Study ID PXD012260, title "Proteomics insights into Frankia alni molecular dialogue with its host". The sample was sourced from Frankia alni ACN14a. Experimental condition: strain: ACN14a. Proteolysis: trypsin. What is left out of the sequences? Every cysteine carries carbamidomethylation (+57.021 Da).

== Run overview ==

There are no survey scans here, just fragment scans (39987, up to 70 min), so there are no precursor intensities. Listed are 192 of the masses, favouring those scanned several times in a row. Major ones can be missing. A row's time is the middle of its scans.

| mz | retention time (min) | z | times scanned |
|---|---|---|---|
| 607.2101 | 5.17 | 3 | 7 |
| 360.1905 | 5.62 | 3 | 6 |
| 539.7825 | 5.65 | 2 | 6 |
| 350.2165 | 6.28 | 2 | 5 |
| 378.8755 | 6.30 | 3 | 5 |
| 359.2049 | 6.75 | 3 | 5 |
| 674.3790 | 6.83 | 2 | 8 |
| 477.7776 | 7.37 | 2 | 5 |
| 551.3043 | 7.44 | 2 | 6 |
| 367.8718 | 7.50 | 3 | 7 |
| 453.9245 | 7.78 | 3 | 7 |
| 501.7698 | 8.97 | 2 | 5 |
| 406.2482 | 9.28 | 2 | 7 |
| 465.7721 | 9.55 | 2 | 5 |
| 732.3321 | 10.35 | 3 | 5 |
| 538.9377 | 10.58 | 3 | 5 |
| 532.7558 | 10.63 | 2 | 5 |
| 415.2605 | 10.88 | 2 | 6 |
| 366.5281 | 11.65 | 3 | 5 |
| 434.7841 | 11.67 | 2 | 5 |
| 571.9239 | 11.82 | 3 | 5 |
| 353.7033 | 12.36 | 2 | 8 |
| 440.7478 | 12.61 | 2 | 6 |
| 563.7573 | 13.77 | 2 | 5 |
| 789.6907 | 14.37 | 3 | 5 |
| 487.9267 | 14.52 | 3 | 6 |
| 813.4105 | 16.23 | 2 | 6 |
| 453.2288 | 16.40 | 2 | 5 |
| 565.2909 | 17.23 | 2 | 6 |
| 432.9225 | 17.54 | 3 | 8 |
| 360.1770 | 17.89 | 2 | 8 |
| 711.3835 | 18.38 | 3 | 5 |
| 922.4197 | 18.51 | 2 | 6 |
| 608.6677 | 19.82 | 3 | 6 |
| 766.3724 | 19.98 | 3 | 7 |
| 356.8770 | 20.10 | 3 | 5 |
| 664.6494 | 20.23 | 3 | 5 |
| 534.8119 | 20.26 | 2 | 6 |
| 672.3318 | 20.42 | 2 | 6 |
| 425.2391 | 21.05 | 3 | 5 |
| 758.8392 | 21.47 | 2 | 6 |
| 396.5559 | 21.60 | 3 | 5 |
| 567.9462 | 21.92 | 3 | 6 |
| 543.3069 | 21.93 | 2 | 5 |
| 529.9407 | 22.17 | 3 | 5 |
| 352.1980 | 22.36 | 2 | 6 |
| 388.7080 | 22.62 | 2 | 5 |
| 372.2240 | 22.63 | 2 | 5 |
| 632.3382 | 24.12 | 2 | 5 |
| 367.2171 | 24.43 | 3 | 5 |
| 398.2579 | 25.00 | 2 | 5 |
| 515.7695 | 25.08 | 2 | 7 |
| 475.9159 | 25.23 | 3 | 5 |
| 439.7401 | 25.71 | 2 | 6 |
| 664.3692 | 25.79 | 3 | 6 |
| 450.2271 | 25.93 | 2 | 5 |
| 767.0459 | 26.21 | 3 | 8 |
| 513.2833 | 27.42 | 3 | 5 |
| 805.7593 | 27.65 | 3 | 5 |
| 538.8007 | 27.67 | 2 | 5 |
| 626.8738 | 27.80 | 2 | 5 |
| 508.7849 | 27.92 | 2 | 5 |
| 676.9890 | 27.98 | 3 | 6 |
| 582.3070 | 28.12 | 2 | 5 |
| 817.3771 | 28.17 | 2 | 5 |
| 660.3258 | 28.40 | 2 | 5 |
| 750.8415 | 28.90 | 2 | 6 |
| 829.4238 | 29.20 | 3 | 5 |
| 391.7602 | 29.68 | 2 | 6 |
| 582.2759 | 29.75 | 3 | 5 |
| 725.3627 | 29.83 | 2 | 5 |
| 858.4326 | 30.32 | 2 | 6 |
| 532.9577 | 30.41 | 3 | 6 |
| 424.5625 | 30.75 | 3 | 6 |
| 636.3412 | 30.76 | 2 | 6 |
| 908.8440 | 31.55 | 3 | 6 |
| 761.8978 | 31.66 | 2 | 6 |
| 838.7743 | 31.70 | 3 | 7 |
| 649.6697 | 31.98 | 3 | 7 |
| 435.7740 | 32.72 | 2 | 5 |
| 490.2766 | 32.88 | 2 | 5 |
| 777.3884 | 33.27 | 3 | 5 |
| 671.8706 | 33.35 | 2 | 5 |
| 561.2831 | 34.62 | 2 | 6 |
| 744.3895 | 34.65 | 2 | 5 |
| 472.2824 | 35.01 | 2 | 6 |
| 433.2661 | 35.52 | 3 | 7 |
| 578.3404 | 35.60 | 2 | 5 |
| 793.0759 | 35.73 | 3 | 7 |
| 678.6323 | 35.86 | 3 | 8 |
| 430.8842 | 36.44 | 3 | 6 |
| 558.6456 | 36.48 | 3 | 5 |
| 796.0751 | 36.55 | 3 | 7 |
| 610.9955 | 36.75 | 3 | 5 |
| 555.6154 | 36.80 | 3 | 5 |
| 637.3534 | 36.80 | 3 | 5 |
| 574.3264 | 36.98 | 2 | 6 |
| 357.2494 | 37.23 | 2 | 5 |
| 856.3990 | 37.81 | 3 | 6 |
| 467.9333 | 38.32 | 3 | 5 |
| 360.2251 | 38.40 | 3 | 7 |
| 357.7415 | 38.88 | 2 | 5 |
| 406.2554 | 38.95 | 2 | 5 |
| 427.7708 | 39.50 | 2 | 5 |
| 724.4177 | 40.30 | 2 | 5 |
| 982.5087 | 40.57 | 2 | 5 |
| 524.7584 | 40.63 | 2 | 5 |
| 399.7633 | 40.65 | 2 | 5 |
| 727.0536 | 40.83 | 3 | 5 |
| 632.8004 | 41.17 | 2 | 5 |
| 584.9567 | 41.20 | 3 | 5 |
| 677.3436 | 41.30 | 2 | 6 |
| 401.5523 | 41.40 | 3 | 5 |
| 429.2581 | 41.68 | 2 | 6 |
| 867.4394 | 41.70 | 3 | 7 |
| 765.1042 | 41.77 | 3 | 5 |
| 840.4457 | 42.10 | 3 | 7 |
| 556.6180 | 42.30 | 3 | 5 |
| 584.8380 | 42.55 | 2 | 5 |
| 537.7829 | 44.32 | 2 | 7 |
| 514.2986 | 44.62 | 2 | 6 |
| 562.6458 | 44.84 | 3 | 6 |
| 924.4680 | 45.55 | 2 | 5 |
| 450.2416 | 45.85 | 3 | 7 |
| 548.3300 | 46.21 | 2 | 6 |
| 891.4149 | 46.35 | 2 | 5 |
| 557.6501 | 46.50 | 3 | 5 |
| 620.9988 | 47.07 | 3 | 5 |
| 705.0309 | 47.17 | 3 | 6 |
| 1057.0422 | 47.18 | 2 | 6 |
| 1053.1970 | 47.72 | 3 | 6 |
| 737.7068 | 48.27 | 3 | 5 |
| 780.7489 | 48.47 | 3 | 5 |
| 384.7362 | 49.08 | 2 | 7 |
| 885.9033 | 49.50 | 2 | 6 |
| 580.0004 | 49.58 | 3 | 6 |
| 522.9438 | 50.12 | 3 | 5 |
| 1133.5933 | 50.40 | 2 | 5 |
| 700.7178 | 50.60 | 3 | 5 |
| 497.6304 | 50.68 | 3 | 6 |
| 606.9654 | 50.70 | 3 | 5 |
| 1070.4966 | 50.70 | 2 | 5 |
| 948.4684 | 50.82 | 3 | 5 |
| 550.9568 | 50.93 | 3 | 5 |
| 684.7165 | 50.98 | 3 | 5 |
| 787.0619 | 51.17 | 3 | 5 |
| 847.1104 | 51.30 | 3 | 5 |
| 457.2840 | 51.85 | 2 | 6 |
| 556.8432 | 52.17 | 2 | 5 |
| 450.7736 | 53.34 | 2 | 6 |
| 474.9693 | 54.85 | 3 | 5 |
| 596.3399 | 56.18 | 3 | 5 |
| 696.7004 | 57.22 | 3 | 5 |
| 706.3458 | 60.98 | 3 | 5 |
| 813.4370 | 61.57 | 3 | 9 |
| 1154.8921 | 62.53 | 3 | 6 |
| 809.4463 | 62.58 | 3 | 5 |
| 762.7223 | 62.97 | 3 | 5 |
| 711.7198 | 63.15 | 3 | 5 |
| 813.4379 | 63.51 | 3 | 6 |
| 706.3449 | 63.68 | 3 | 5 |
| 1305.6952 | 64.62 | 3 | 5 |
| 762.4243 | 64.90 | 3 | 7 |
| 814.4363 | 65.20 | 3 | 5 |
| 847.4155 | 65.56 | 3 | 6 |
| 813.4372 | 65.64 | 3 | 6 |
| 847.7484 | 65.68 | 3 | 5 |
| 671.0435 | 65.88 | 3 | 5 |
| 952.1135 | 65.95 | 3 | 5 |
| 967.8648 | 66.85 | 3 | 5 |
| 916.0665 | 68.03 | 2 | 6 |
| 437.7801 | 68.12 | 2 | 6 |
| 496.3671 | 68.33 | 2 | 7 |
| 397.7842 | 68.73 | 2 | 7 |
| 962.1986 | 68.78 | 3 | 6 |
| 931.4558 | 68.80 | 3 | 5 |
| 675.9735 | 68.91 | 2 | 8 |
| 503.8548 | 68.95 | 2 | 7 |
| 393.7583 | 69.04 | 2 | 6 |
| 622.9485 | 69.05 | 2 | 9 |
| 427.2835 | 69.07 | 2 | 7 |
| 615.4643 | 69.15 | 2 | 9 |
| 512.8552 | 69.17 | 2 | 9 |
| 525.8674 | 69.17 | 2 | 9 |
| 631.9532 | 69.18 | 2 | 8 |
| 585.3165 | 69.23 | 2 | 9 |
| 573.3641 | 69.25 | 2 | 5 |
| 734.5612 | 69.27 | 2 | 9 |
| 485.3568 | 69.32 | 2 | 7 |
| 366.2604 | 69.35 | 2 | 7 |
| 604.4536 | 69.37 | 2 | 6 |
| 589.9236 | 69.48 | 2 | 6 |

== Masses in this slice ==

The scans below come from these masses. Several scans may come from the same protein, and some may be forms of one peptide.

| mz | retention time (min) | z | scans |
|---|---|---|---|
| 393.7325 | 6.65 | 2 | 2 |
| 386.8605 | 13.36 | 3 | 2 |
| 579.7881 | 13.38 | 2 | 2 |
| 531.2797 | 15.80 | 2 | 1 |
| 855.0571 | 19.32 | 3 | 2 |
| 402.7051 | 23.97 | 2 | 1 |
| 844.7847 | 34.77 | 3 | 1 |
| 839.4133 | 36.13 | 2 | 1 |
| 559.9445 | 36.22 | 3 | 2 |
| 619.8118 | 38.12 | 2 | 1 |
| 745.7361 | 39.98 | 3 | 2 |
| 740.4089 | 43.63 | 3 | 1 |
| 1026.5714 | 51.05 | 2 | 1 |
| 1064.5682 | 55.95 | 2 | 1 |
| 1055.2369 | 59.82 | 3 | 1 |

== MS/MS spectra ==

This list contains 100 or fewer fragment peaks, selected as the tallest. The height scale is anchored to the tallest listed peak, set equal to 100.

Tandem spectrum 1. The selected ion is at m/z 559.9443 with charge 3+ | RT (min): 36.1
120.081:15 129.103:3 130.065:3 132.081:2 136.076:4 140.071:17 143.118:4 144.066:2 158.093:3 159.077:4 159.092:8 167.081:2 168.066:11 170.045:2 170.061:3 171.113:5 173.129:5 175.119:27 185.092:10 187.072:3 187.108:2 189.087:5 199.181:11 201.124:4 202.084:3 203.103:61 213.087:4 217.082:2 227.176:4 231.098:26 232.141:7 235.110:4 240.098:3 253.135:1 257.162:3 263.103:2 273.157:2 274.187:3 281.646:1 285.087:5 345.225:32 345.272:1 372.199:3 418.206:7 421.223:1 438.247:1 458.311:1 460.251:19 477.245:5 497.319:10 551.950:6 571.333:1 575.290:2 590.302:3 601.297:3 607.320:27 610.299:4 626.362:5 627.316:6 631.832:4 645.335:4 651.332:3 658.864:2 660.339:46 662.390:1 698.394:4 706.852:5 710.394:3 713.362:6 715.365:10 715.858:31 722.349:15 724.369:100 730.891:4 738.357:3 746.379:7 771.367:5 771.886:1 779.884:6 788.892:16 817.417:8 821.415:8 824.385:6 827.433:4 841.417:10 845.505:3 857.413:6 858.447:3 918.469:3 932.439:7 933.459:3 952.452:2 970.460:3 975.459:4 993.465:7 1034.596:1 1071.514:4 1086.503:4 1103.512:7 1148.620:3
Fragment matches: 120.081 [F immonium]; 143.118 [internal GL-CO]; 158.093 [y1-NH3]; 159.077 [internal DA-CO]; 171.113 [internal GL]; 175.119 [y1]; 187.072 [internal DA]; 203.103 [a2]; 213.087 [b2-H2O]; 231.098 [b2]; 235.110 [internal DF-CO]; 257.162 [y2-NH3]; 263.103 [internal DF]; 274.187 [y2]; 345.225 [y3]; 460.251 [y4]; 575.290 [y10++]; 607.320 [y5]; 631.832 [y11++]; 651.332 [y12-H2O++]; 660.339 [y12++]; 715.365 [y13-H2O++]; 715.858 [y13-NH3++]; 722.349 [y6]; 724.369 [y13++]; 779.884 [y14-H2O++]; 788.892 [y14++]; 821.415 [y7]; 857.413 [b8]; 975.459 [y9-H2O]; 993.465 [y9]; 1071.514 [b10]
Likeliest peptide: TEQGLRGDVDFDAVR [0.99]

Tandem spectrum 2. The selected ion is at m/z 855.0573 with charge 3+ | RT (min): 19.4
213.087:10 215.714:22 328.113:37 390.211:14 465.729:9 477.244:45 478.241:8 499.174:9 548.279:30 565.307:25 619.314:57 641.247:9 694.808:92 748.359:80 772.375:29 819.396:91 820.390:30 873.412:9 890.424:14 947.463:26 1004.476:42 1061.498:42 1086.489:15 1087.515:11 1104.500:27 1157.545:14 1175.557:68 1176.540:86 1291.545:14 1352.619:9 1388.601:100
Fragment matches: 213.087 [internal PD]; 328.113 [internal PDD]; 390.211 [y4]; 465.729 [b10++]; 477.244 [y5]; 548.279 [y6]; 619.314 [y7]; 694.808 [y16++]; 748.359 [y8]; 772.375 [b8]; 819.396 [y9]; 873.412 [y10-NH3]; 890.424 [y10]; 947.463 [y11]; 1004.476 [y12]; 1061.498 [y13]; 1086.489 [b12-H2O]; 1104.500 [b12]; 1157.545 [b13-H2O]; 1175.557 [b13]; 1176.540 [y14]; 1291.545 [y15]; 1388.601 [y16]
Likeliest peptide: KVGEESAATGSSAPDDGGGAAEAASGGTR [0.99]

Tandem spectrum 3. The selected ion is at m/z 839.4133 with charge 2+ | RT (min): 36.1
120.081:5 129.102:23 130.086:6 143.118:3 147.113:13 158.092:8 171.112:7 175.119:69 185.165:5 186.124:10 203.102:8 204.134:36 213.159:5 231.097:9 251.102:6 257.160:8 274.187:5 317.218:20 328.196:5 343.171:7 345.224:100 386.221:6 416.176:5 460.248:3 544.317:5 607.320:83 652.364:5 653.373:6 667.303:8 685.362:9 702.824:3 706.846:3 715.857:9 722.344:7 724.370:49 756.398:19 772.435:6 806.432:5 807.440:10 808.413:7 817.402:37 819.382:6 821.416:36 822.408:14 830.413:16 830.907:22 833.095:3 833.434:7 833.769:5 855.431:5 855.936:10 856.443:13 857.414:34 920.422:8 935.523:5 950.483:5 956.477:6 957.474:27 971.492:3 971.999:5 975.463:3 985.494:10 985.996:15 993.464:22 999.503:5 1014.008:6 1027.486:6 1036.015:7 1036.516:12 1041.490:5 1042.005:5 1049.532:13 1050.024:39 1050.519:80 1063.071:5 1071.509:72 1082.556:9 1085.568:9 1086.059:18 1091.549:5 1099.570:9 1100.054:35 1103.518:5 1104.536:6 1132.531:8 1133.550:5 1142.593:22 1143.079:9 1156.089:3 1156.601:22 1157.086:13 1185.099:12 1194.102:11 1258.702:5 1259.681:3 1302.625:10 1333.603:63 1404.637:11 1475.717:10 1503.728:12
The same neutral mass as scan 1, in a different charge state and at about the same time. The peaks in common include that scan's y2, y3, y4, y5, y6, y7, y9 and y13++.
Fragment matches: 120.081 [F immonium]; 143.118 [internal GL-CO]; 158.092 [y1-NH3]; 171.112 [internal GL]; 175.119 [y1]; 203.102 [a2]; 231.097 [b2]; 257.160 [y2-NH3]; 274.187 [y2]; 328.196 [y3-NH3]; 345.224 [y3]; 416.176 [b4]; 460.248 [y4]; 607.320 [y5]; 667.303 [b12++]; 685.362 [b6]; 702.824 [b13++]; 715.857 [y13-NH3++]; 722.344 [y6]; 724.370 [y13++]; 821.416 [y7]; 830.413 [prec-H2O++]; 830.907 [prec-NH3++]; 857.414 [b8]; 956.477 [b9]; 975.463 [y9-H2O]; 993.464 [y9]; 1071.509 [b10]; 1132.531 [y10-NH3]; 1302.625 [y12-NH3]; 1333.603 [b12]; 1404.637 [b13]; 1475.717 [a14]; 1503.728 [b14]
Likeliest peptide: TEQGLRGDVDFDAVR [0.99]

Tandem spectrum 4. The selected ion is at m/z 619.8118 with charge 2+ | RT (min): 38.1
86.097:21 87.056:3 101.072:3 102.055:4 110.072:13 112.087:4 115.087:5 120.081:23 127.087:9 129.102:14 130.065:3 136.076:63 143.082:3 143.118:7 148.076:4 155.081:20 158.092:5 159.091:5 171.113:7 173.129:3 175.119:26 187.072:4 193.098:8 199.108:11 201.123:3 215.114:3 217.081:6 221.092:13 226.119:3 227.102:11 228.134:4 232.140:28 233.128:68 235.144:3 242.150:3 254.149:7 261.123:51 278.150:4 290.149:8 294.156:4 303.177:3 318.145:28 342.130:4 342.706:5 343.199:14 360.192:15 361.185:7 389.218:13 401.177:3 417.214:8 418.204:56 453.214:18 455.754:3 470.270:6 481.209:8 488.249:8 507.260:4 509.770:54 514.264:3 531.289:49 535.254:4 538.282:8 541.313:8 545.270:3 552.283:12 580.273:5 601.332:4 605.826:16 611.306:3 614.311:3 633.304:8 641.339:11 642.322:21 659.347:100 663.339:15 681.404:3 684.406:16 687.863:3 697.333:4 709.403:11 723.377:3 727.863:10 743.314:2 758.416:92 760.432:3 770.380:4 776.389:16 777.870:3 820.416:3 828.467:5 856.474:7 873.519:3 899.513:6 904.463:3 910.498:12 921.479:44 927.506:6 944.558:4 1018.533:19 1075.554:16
Fragment matches: 86.097 [L/I immonium]; 101.072 [Q immonium]; 102.055 [E immonium]; 112.087 [R-NH3 immonium]; 127.087 [internal GP-CO]; 136.076 [Y immonium]; 143.118 [internal LG-CO]; 155.081 [internal GP]; 158.092 [y1-NH3]; 171.113 [internal LG]; 175.119 [y1]; 187.072 [internal GE]; 193.098 [a2]; 215.114 [y2-NH3]; 221.092 [b2]; 228.134 [internal VQ]; 232.140 [y2]; 233.128 [internal PY-CO]; 242.150 [internal QL]; 261.123 [internal PY]; 290.149 [a3]; 318.145 [b3]; 360.192 [internal PYV]; 361.185 [y3]; 401.177 [y4-NH3]; 417.214 [internal GPYV]; 418.204 [y4]; 453.214 [a4]; 481.209 [b4]; 488.249 [internal PYVQ]; 509.770 [y9++]; 514.264 [y5-NH3]; 531.289 [y5]; 538.282 [y10++]; 552.283 [a5]; 580.273 [b5]; 601.332 [internal PYVQL]; 641.339 [y6-H2O]; 642.322 [y6-NH3]; 659.347 [y6]; 758.416 [y7]; 921.479 [y8]; 1018.533 [y9]; 1075.554 [y10]
Likeliest peptide: YGPYVQLGEGR [0.99]

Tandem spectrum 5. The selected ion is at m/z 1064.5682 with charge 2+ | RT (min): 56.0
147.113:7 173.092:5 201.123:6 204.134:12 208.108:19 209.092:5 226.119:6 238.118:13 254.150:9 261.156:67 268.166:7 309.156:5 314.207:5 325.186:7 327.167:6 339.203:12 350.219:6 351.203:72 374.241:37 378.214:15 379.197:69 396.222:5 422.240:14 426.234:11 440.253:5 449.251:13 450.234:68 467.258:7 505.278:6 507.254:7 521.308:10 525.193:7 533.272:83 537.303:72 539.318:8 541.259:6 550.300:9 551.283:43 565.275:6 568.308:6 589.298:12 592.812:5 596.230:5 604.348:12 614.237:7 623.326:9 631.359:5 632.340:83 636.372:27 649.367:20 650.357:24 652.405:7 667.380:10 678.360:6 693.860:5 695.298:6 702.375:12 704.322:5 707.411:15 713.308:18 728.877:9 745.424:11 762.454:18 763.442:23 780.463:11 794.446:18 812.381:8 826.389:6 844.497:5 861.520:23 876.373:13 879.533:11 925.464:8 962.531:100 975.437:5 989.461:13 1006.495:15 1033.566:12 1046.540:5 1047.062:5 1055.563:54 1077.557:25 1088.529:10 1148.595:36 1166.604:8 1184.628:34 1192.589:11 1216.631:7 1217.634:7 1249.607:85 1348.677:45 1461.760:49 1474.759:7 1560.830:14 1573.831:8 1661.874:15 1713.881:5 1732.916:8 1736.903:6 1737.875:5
Fragment matches: 147.113 [y1]; 173.092 [internal AT]; 201.123 [internal TV]; 204.134 [y2]; 208.108 [b2-H2O]; 209.092 [b2-NH3]; 226.119 [b2]; 261.156 [y3]; 268.166 [internal PGL]; 314.207 [internal TVL]; 327.167 [internal PASA]; 339.203 [internal PGLA]; 374.241 [y4]; 378.214 [b4-H2O]; 379.197 [b4-NH3]; 396.222 [b4]; 426.234 [internal PASAV]; 440.253 [internal PGLAT]; 449.251 [b5-H2O]; 450.234 [b5-NH3]; 467.258 [b5]; 537.303 [y5]; 539.318 [internal PGLATV]; 550.300 [b6-H2O]; 551.283 [b6-NH3]; 568.308 [b6]; 589.298 [internal PASAVY]; 636.372 [y6]; 649.367 [b7-H2O]; 650.357 [b7-NH3]; 667.380 [b7]; 707.411 [y7]; 762.454 [b8-H2O]; 763.442 [b8-NH3]; 780.463 [b8]; 794.446 [y8]; 861.520 [b9-H2O]; 879.533 [b9]; 962.531 [y10]; 1033.566 [b11-H2O]; 1055.563 [prec-H2O++]; 1077.557 [y11]; 1148.595 [b12-H2O]; 1166.604 [b12]; 1192.589 [y12]; 1249.607 [y13]; 1348.677 [y14]; 1461.760 [y15]; 1474.759 [b16-H2O]; 1560.830 [y16]; 1573.831 [b17-H2O]; 1661.874 [y17]; 1732.916 [y18]; 1736.903 [b18-H2O]; 1737.875 [b18-NH3]
Likeliest peptide: QPGLATVLVGDDPASAVYIGGK [0.99]
Probably mixed in: DLAQHIAAADPLYVTADQIPNEVLEAERK [z=3] - 565.275 [b5]; 632.340 [y5]; 678.360 [b6]; 745.424 [y6]; 1006.495 [b10]; 1184.628 [y10]; 1216.631 [b12]

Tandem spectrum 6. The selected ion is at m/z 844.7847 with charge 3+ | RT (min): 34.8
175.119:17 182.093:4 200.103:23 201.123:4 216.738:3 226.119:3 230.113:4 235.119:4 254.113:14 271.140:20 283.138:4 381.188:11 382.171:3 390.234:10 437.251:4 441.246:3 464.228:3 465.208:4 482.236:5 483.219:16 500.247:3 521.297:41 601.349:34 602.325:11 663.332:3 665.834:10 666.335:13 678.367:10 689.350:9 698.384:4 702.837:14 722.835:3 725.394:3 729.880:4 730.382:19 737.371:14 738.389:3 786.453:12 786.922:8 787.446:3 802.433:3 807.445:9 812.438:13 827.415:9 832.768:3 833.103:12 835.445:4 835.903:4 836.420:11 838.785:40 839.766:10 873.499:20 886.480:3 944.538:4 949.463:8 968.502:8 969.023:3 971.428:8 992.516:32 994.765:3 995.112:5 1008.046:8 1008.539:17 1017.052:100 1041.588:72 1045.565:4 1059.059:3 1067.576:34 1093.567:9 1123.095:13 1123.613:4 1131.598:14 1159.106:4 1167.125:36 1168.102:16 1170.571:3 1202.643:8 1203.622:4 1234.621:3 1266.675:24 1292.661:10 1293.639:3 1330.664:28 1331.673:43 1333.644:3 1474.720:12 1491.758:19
Fragment matches: 175.119 [y1]; 182.093 [b2-H2O]; 200.103 [b2]; 230.113 [internal QT]; 254.113 [b3-NH3]; 271.140 [b3]; 381.188 [b4-H2O]; 382.171 [b4-NH3]; 437.251 [y8++]; 441.246 [internal PASGK]; 482.236 [b5-H2O]; 483.219 [b5-NH3]; 500.247 [b5]; 521.297 [y10++]; 601.349 [y5]; 737.371 [b14-H2O++]; 838.785 [prec-H2O+++]; 873.499 [y8]; 944.538 [y9]; 1008.046 [y19-H2O++]; 1008.539 [y19-NH3++]; 1017.052 [y19++]; 1041.588 [y10]; 1059.059 [y20-NH3++]; 1067.576 [y20++]; 1123.095 [y21-NH3++]; 1131.598 [y21++]; 1167.125 [y22++]; 1202.643 [y23++]; 1266.675 [prec++]; 1474.720 [b14-NH3]; 1491.758 [b14]
Likeliest peptide: QAAQTPPLRELGNDPASGKPMVVR [0.99]

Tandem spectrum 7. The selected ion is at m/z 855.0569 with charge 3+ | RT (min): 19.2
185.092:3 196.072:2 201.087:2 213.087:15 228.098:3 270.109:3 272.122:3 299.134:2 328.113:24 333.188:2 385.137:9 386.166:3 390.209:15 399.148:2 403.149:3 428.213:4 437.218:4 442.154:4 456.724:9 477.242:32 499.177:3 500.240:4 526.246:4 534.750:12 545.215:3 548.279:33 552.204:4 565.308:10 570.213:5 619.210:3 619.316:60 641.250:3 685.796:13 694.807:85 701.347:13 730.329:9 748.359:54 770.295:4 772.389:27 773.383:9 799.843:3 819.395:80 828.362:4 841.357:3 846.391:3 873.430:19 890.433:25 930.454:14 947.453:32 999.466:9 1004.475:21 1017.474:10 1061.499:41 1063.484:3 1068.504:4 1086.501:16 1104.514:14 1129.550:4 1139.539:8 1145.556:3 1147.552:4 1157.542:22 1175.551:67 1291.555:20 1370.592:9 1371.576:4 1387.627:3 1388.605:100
The same precursor as scan 2 and at about the same time. The peaks in common include scan 2's y9, y10, y11, y12, y13, y15, y16 and y16++.
Fragment matches: 185.092 [internal PD-CO]; 201.087 [internal AE]; 213.087 [internal PD]; 272.122 [internal AAE]; 328.113 [internal PDD]; 333.188 [y3]; 385.137 [internal PDDG]; 390.209 [y4]; 399.148 [internal APDD]; 403.149 [internal GEES]; 428.213 [b9-H2O++]; 437.218 [b9++]; 442.154 [internal PDDGG]; 456.724 [b10-H2O++]; 477.242 [y5]; 499.177 [internal PDDGGG]; 500.240 [b11-H2O++]; 526.246 [b5-NH3]; 548.279 [y6]; 619.316 [y7]; 694.807 [y16++]; 701.347 [b7]; 730.329 [y17++]; 748.359 [y8]; 772.389 [b8]; 799.843 [b18-H2O++]; 819.395 [y9]; 828.362 [b19-H2O++]; 873.430 [b9]; 890.433 [y10]; 930.454 [b10]; 947.453 [y11]; 999.466 [b11-H2O]; 1004.475 [y12]; 1061.499 [y13]; 1086.501 [b12-H2O]; 1104.514 [b12]; 1147.552 [a13]; 1157.542 [b13-H2O]; 1175.551 [b13]; 1291.555 [y15]; 1371.576 [y16-NH3]; 1387.627 [b15]; 1388.605 [y16]
Likeliest peptide: KVGEESAATGSSAPDDGGGAAEAASGGTR [0.99]

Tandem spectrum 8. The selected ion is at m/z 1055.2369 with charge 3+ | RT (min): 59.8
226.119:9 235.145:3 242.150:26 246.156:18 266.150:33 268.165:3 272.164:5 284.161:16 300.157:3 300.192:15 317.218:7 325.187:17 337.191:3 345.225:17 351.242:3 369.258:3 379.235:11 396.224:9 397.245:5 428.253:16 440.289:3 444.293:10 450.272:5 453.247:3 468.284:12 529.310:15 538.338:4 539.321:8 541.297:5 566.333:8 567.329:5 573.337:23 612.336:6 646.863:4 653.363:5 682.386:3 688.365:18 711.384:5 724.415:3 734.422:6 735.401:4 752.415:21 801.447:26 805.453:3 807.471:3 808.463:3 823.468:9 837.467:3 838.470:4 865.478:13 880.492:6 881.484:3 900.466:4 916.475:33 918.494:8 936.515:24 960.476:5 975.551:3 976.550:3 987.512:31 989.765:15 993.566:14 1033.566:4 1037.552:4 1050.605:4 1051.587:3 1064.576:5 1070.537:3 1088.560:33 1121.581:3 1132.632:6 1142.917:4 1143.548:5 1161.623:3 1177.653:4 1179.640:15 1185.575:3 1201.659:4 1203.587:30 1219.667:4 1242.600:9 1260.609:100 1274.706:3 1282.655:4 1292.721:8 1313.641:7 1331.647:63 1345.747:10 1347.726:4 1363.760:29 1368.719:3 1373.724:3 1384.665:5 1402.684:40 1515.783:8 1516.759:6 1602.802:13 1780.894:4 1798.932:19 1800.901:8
Fragment matches: -
Likeliest peptide: not identified

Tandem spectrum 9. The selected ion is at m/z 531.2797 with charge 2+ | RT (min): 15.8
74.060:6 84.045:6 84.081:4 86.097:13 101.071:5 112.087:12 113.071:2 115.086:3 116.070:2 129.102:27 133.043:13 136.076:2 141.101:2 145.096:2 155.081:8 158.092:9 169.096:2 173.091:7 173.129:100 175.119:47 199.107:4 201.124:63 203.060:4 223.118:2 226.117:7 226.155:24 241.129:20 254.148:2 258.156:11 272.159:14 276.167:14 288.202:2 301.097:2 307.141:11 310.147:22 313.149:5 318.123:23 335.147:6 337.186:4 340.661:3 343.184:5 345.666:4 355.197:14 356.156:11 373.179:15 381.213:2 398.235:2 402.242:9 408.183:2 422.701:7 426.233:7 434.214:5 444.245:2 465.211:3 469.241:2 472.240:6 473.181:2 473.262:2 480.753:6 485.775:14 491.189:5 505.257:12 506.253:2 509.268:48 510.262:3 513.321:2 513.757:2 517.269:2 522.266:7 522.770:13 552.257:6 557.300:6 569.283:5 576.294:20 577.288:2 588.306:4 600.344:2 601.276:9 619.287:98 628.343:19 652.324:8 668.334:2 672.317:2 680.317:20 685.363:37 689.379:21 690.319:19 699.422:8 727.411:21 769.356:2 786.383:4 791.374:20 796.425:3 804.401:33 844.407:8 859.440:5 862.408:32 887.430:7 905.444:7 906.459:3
Fragment matches: 74.060 [a1]; 86.097 [L/I immonium]; 112.087 [R-NH3 immonium]; 133.043 [C(cam) immonium]; 158.092 [y1-NH3]; 175.119 [y1]; 241.129 [b2-NH3]; 258.156 [b2]; 318.123 [y2-NH3]; 335.147 [y2]; 355.197 [b7-H2O++]; 356.156 [b3-NH3]; 373.179 [b3]; 434.214 [y3]; 469.241 [b4-NH3]; 472.240 [y8-NH3++]; 480.753 [y8++]; 505.257 [y4]; 522.266 [prec-H2O++]; 522.770 [prec-NH3++]; 557.300 [b5]; 576.294 [y5]; 600.344 [a6]; 628.343 [b6]; 689.379 [y6]; 727.411 [b7]; 786.383 [y7-H2O]; 804.401 [y7]; 859.440 [a8]; 887.430 [b8]
Likeliest peptide: TRDLAAVCR [0.99]

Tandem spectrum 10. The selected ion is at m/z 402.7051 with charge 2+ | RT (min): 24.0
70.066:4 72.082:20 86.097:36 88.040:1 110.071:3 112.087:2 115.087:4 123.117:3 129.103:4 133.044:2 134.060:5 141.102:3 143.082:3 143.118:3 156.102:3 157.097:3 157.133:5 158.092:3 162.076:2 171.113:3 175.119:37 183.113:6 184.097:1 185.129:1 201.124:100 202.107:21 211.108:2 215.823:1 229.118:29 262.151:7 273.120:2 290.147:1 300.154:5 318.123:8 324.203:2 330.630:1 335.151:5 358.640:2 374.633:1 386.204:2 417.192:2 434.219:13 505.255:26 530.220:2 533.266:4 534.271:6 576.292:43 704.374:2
Against scan 9, the neutral mass is about 257.15 Da lighter. The peaks in common include that scan's y1, y2, y3, y4 and y5. Moved by the same mass: scan 9's b5 to 300.154 (b3 here).
Fragment matches: 72.082 [V immonium]; 86.097 [L/I immonium]; 88.040 [a1]; 112.087 [R-NH3 immonium]; 115.087 [internal AA-CO]; 133.044 [C(cam) immonium]; 143.082 [internal AA]; 143.118 [internal AV-CO]; 157.133 [internal LA-CO]; 158.092 [y1-NH3]; 171.113 [internal AV]; 175.119 [y1]; 185.129 [internal LA]; 201.124 [a2]; 211.108 [b2-H2O]; 229.118 [b2]; 300.154 [b3]; 318.123 [y2-NH3]; 335.151 [y2]; 417.192 [y3-NH3]; 434.219 [y3]; 505.255 [y4]; 576.292 [y5]
Likeliest peptide: DLAAVCR [0.99]

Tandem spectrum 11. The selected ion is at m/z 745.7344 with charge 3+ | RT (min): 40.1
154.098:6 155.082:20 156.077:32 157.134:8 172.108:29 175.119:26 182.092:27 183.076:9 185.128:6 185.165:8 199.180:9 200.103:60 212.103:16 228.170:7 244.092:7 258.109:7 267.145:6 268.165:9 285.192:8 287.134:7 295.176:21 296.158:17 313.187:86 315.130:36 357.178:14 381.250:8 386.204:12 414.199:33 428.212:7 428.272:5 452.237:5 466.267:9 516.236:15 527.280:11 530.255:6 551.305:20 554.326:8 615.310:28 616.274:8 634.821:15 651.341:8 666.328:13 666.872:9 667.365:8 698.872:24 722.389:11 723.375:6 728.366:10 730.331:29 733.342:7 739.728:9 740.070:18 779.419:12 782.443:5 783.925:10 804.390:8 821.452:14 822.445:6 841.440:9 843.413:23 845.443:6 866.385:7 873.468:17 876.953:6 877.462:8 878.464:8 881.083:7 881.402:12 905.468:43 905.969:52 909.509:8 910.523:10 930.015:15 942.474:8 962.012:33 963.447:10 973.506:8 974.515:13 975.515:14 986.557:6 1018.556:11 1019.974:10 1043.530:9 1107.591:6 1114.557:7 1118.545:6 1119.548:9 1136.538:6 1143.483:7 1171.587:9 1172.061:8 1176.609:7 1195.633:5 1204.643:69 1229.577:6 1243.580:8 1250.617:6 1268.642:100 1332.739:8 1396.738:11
Fragment matches: 155.082 [internal PG]; 157.134 [internal AI-CO]; 172.108 [a2]; 175.119 [y1]; 182.092 [b2-H2O]; 183.076 [b2-NH3]; 185.128 [internal AI]; 200.103 [b2]; 228.170 [internal VK]; 244.092 [internal GAD]; 258.109 [internal ADA]; 285.192 [a3]; 295.176 [b3-H2O]; 296.158 [b3-NH3]; 313.187 [b3]; 315.130 [internal GADA]; 357.178 [internal IGAD]; 452.237 [y4-CH4SO]; 466.267 [b5-NH3]; 516.236 [y4]; 551.305 [y5-CH4SO]; 554.326 [b6]; 634.821 [y12++]; 651.341 [b7-H2O]; 666.328 [y6-CH4SO]; 666.872 [y13-CH4SO++]; 698.872 [y13++]; 722.389 [b8-H2O]; 730.331 [y6]; 739.728 [prec-H2O+++]; 779.419 [y7-CH4SO]; 783.925 [y15++]; 821.452 [b9-H2O]; 841.440 [y16++]; 843.413 [y7]; 873.468 [y18-CH4SO++]; 876.953 [y17++]; 877.462 [y17++ iso1]; 905.468 [y18++]; 905.969 [y18++ iso1]; 930.015 [y19-CH4SO++]; 942.474 [y8]; 962.012 [y19++]; 986.557 [y20-CH4SO++]; 1018.556 [y20++]; 1043.530 [y9]; 1107.591 [y11-CH4SO]; 1171.587 [y11]; 1204.643 [y12-CH4SO]; 1268.642 [y12]; 1332.739 [y13-CH4SO]; 1396.738 [y13]
Likeliest peptide: QAIIGADAVKPGATVIDVGM(+15.99)HR [0.99]

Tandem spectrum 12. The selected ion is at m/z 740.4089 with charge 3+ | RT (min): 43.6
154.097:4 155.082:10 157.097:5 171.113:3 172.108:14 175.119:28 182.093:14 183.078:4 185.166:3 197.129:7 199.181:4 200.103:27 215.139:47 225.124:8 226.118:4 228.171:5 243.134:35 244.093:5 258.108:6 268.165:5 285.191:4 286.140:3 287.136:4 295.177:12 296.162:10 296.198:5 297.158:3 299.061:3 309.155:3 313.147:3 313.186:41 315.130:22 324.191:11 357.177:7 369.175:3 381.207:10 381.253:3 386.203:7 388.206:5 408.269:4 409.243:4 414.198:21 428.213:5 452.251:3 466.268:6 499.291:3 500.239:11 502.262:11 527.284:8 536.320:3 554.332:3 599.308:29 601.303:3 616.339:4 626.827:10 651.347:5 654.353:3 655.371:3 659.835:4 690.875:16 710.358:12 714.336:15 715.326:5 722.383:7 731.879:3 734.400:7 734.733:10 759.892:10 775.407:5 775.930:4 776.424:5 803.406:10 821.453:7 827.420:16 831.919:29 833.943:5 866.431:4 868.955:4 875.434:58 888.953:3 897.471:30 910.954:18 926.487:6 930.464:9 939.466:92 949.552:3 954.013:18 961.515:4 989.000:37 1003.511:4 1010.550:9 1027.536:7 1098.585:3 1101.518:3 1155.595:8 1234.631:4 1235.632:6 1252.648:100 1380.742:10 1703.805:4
Compared with scan 11, the neutral mass is about 15.98 Da lighter. Shared peaks include scan 11's b2, b3, b6 and y1. Moved by the same mass: that scan's y7 to 827.420, y8 to 926.487, y9 to 1027.536, y11 to 1155.595, y12 to 1252.648.
Fragment matches: 155.082 [internal PG]; 157.097 [internal VG]; 171.113 [internal IG]; 172.108 [a2]; 175.119 [y1]; 182.093 [b2-H2O]; 183.078 [b2-NH3]; 200.103 [b2]; 226.118 [internal PGA]; 228.171 [internal VK]; 244.093 [internal GAD]; 258.108 [internal ADA]; 285.191 [a3]; 286.140 [internal DAV]; 295.177 [b3-H2O]; 296.162 [b3-NH3]; 313.186 [b3]; 315.130 [internal GADA]; 357.177 [internal IGAD]; 409.243 [b4-NH3]; 466.268 [b5-NH3]; 500.239 [y4]; 536.320 [b6-H2O]; 554.332 [b6]; 599.308 [y5]; 626.827 [y12++]; 651.347 [b7-H2O]; 690.875 [y13++]; 714.336 [y6]; 722.383 [b8-H2O]; 734.400 [prec-H2O+++]; 734.733 [prec-NH3+++]; 775.930 [y15++]; 821.453 [b9-H2O]; 827.420 [y7]; 868.955 [y17++]; 888.953 [y18-NH3++]; 897.471 [y18++]; 926.487 [y8]; 949.552 [b10-H2O]; 954.013 [y19++]; 1010.550 [y20++]; 1027.536 [y9]; 1155.595 [y11]; 1234.631 [y12-H2O]; 1235.632 [y12-NH3]; 1252.648 [y12]; 1380.742 [y13]
Likeliest peptide: QAIIGADAVKPGATVIDVGMHR [0.90]

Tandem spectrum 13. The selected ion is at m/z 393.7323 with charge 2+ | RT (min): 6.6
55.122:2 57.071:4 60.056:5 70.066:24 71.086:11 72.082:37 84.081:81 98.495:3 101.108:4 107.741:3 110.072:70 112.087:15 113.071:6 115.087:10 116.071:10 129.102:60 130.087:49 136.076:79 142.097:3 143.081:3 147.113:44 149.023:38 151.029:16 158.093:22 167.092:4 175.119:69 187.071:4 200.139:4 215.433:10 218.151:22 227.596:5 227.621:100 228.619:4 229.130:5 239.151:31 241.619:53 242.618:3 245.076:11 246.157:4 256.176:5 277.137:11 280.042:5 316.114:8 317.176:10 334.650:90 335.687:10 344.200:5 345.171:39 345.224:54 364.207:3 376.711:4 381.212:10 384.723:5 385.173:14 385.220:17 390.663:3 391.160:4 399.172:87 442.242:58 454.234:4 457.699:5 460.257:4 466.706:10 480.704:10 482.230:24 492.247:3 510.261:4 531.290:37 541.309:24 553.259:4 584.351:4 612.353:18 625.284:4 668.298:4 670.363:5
Fragment matches: 72.082 [V immonium]; 112.087 [R-NH3 immonium]; 158.093 [y1-NH3]; 175.119 [y1]; 229.130 [y2-NH3]; 239.151 [b2-NH3]; 246.157 [y2]; 256.176 [b2]; 335.687 [y6-NH3++]; 344.200 [y6++]; 345.224 [y3]; 384.723 [prec-H2O++]; 385.220 [prec-NH3++]; 442.242 [b4]; 460.257 [y4]; 531.290 [y5]; 541.309 [b5]; 584.351 [a6]; 612.353 [b6]; 670.363 [y6-NH3]
Likeliest peptide: VRADVAR [0.99]
Probably mixed in: RMGHADEYAK [z=3] - 147.113 [y1]; 218.151 [y2]; 345.171 [b3]; 381.212 [y3]; 482.230 [b4]; 510.261 [y4]; 625.284 [y5]; 668.298 [b6]

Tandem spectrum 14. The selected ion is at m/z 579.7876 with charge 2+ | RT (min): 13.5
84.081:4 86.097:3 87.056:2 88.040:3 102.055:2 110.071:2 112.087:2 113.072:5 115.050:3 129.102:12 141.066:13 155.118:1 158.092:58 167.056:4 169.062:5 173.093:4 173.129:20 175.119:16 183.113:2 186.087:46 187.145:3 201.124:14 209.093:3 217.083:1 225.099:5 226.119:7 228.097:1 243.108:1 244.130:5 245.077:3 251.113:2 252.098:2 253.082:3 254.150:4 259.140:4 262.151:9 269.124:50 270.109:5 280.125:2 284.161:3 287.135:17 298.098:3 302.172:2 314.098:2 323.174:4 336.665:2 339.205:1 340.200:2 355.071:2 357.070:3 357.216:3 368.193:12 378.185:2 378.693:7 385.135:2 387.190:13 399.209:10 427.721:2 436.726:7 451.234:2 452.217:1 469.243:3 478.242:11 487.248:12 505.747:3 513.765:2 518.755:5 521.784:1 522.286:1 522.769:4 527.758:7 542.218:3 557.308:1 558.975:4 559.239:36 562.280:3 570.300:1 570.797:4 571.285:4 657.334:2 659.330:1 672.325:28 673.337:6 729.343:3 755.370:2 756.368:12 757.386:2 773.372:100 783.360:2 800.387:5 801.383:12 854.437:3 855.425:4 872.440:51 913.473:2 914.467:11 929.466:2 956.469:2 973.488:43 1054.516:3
Fragment matches: 86.097 [L/I immonium]; 87.056 [a1]; 110.071 [H immonium]; 112.087 [R-NH3 immonium]; 158.092 [a2]; 169.062 [b2-NH3]; 173.093 [internal AT]; 173.129 [internal TV-CO]; 175.119 [y1]; 183.113 [internal TV-H2O]; 186.087 [b2]; 201.124 [internal TV]; 225.099 [internal HS]; 259.140 [a3]; 262.151 [y2]; 269.124 [b3-H2O]; 270.109 [b3-NH3]; 284.161 [internal TVT-H2O]; 287.135 [b3]; 298.098 [internal CH]; 302.172 [internal TVT]; 336.665 [y5++]; 368.193 [b4-H2O]; 378.185 [y6-H2O++]; 387.190 [y6++]; 399.209 [y3]; 427.721 [y7-H2O++]; 436.726 [y7++]; 469.243 [b5-H2O]; 478.242 [y8-H2O++]; 487.248 [b5]; 513.765 [y9-H2O++]; 522.769 [y9++]; 542.218 [y4-NH3]; 559.239 [y4]; 672.325 [y5]; 773.372 [y6]; 854.437 [y7-H2O]; 872.440 [y7]; 956.469 [y8-NH3]; 973.488 [y8]
Likeliest peptide: NATVTICHSR [0.99]

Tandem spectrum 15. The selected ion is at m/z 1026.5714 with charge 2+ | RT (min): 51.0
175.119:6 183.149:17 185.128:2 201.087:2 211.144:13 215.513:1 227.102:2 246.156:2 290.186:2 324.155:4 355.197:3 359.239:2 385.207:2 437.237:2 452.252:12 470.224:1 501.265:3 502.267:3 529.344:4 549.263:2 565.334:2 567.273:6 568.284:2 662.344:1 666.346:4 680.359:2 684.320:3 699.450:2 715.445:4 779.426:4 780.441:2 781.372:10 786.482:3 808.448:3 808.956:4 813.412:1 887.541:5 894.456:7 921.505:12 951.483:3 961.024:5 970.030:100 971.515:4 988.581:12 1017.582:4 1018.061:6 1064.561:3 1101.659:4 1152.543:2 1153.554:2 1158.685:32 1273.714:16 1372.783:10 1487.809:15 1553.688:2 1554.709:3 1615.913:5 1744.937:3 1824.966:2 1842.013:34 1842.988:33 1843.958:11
Fragment matches: 175.119 [y1]; 183.149 [a2]; 185.128 [internal LA]; 211.144 [b2]; 227.102 [internal PE]; 246.156 [y2]; 290.186 [b3-H2O]; 324.155 [internal PPE]; 355.197 [internal PEK]; 359.239 [y3]; 385.207 [internal VDGL]; 437.237 [b4]; 452.252 [internal PPEK]; 470.224 [internal PEKD]; 529.344 [y5]; 565.334 [b5]; 567.273 [internal PPEKD]; 662.344 [b6-H2O]; 666.346 [internal PPEKDV]; 680.359 [b6]; 684.320 [internal PEKDVD]; 715.445 [y7]; 779.426 [b7]; 786.482 [y8]; 808.448 [y16++]; 808.956 [y16++ iso1]; 887.541 [y9]; 894.456 [b8]; 921.505 [y18++]; 951.483 [b9]; 961.024 [y19-H2O++]; 970.030 [y19++]; 988.581 [y10]; 1018.061 [prec-NH3++]; 1064.561 [b10]; 1101.659 [y11]; 1158.685 [y12]; 1273.714 [y13]; 1372.783 [y14]; 1487.809 [y15]; 1615.913 [y16]; 1744.937 [y17]; 1824.966 [y18-NH3]; 1842.013 [y18]
Likeliest peptide: IPPEKDVDGLTTASVGLLAR [0.99]

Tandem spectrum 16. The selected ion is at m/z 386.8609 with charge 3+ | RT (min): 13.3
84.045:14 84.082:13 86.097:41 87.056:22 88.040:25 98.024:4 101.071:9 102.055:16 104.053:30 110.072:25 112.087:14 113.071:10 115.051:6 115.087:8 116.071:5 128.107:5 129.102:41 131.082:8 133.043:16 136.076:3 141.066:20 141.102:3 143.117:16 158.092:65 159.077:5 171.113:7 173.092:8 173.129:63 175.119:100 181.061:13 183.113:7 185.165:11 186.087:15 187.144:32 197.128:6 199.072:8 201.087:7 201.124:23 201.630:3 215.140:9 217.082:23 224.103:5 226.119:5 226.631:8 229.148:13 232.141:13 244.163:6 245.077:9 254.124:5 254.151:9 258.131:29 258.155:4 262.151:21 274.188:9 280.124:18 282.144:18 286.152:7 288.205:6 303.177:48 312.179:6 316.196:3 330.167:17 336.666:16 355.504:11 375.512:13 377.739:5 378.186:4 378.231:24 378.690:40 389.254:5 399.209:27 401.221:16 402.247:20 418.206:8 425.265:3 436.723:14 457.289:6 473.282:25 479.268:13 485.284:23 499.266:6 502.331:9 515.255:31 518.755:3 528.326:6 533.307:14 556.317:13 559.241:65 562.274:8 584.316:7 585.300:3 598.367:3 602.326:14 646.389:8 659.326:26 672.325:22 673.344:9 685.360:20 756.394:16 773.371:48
Same neutral mass as scan 14, in a different charge state and at about the same time. The peaks in common include scan 14's y1, y2, y3, y4, y5, y5++, y6 and y7++.
Fragment matches: 86.097 [L/I immonium]; 87.056 [a1]; 110.072 [H immonium]; 112.087 [R-NH3 immonium]; 133.043 [C(cam) immonium]; 158.092 [a2]; 175.119 [y1]; 186.087 [b2]; 262.151 [y2]; 280.124 [y4++]; 336.666 [y5++]; 378.186 [y6-H2O++]; 399.209 [y3]; 436.723 [y7++]; 559.241 [y4]; 672.325 [y5]; 773.371 [y6]
Likeliest peptide: NATVTICHSR [0.99]

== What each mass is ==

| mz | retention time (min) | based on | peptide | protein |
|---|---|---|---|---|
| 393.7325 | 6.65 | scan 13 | VRADVAR | folD2 |
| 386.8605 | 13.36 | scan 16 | NATVTICHSR | folD2 |
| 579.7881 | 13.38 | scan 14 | NATVTICHSR | folD2 |
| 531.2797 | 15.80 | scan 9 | TRDLAAVCR | folD2 |
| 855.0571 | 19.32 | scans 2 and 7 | KVGEESAATGSSAPDDGGGAAEAASGGTR | topA |
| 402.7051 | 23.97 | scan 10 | DLAAVCR | folD2 |
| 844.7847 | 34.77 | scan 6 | QAAQTPPLRELGNDPASGKPMVVR | topA |
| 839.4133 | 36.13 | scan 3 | TEQGLRGDVDFDAVR | folD2 |
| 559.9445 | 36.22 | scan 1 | TEQGLRGDVDFDAVR | folD2 |
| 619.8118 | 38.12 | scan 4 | YGPYVQLGEGR | topA |
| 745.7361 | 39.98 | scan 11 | QAIIGADAVKPGATVIDVGM(+15.99)HR | folD2 |
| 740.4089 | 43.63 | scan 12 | QAIIGADAVKPGATVIDVGMHR | folD2 |
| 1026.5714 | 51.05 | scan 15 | IPPEKDVDGLTTASVGLLAR | folD2 |
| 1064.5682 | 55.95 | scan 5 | QPGLATVLVGDDPASAVYIGGK | folD2 |
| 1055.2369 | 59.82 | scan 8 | unknown | - |

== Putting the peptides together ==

- Scans 1, 3, 5, 9, 10, 11, 12, 13, 14, 15 and 16: 8 peptides of Bifunctional protein FolD 2 (folD2, Q0RI14). These scans cover residues 15-21, 33-54, 114-133, 183-201 and 213-249 of its 288 residues.
- Scans 2, 4, 6 and 7: 3 peptides of DNA topoisomerase 1 (topA, Q0RBI4). These scans cover residues 699-709, 853-876 and 1005-1033 of its 1036 residues.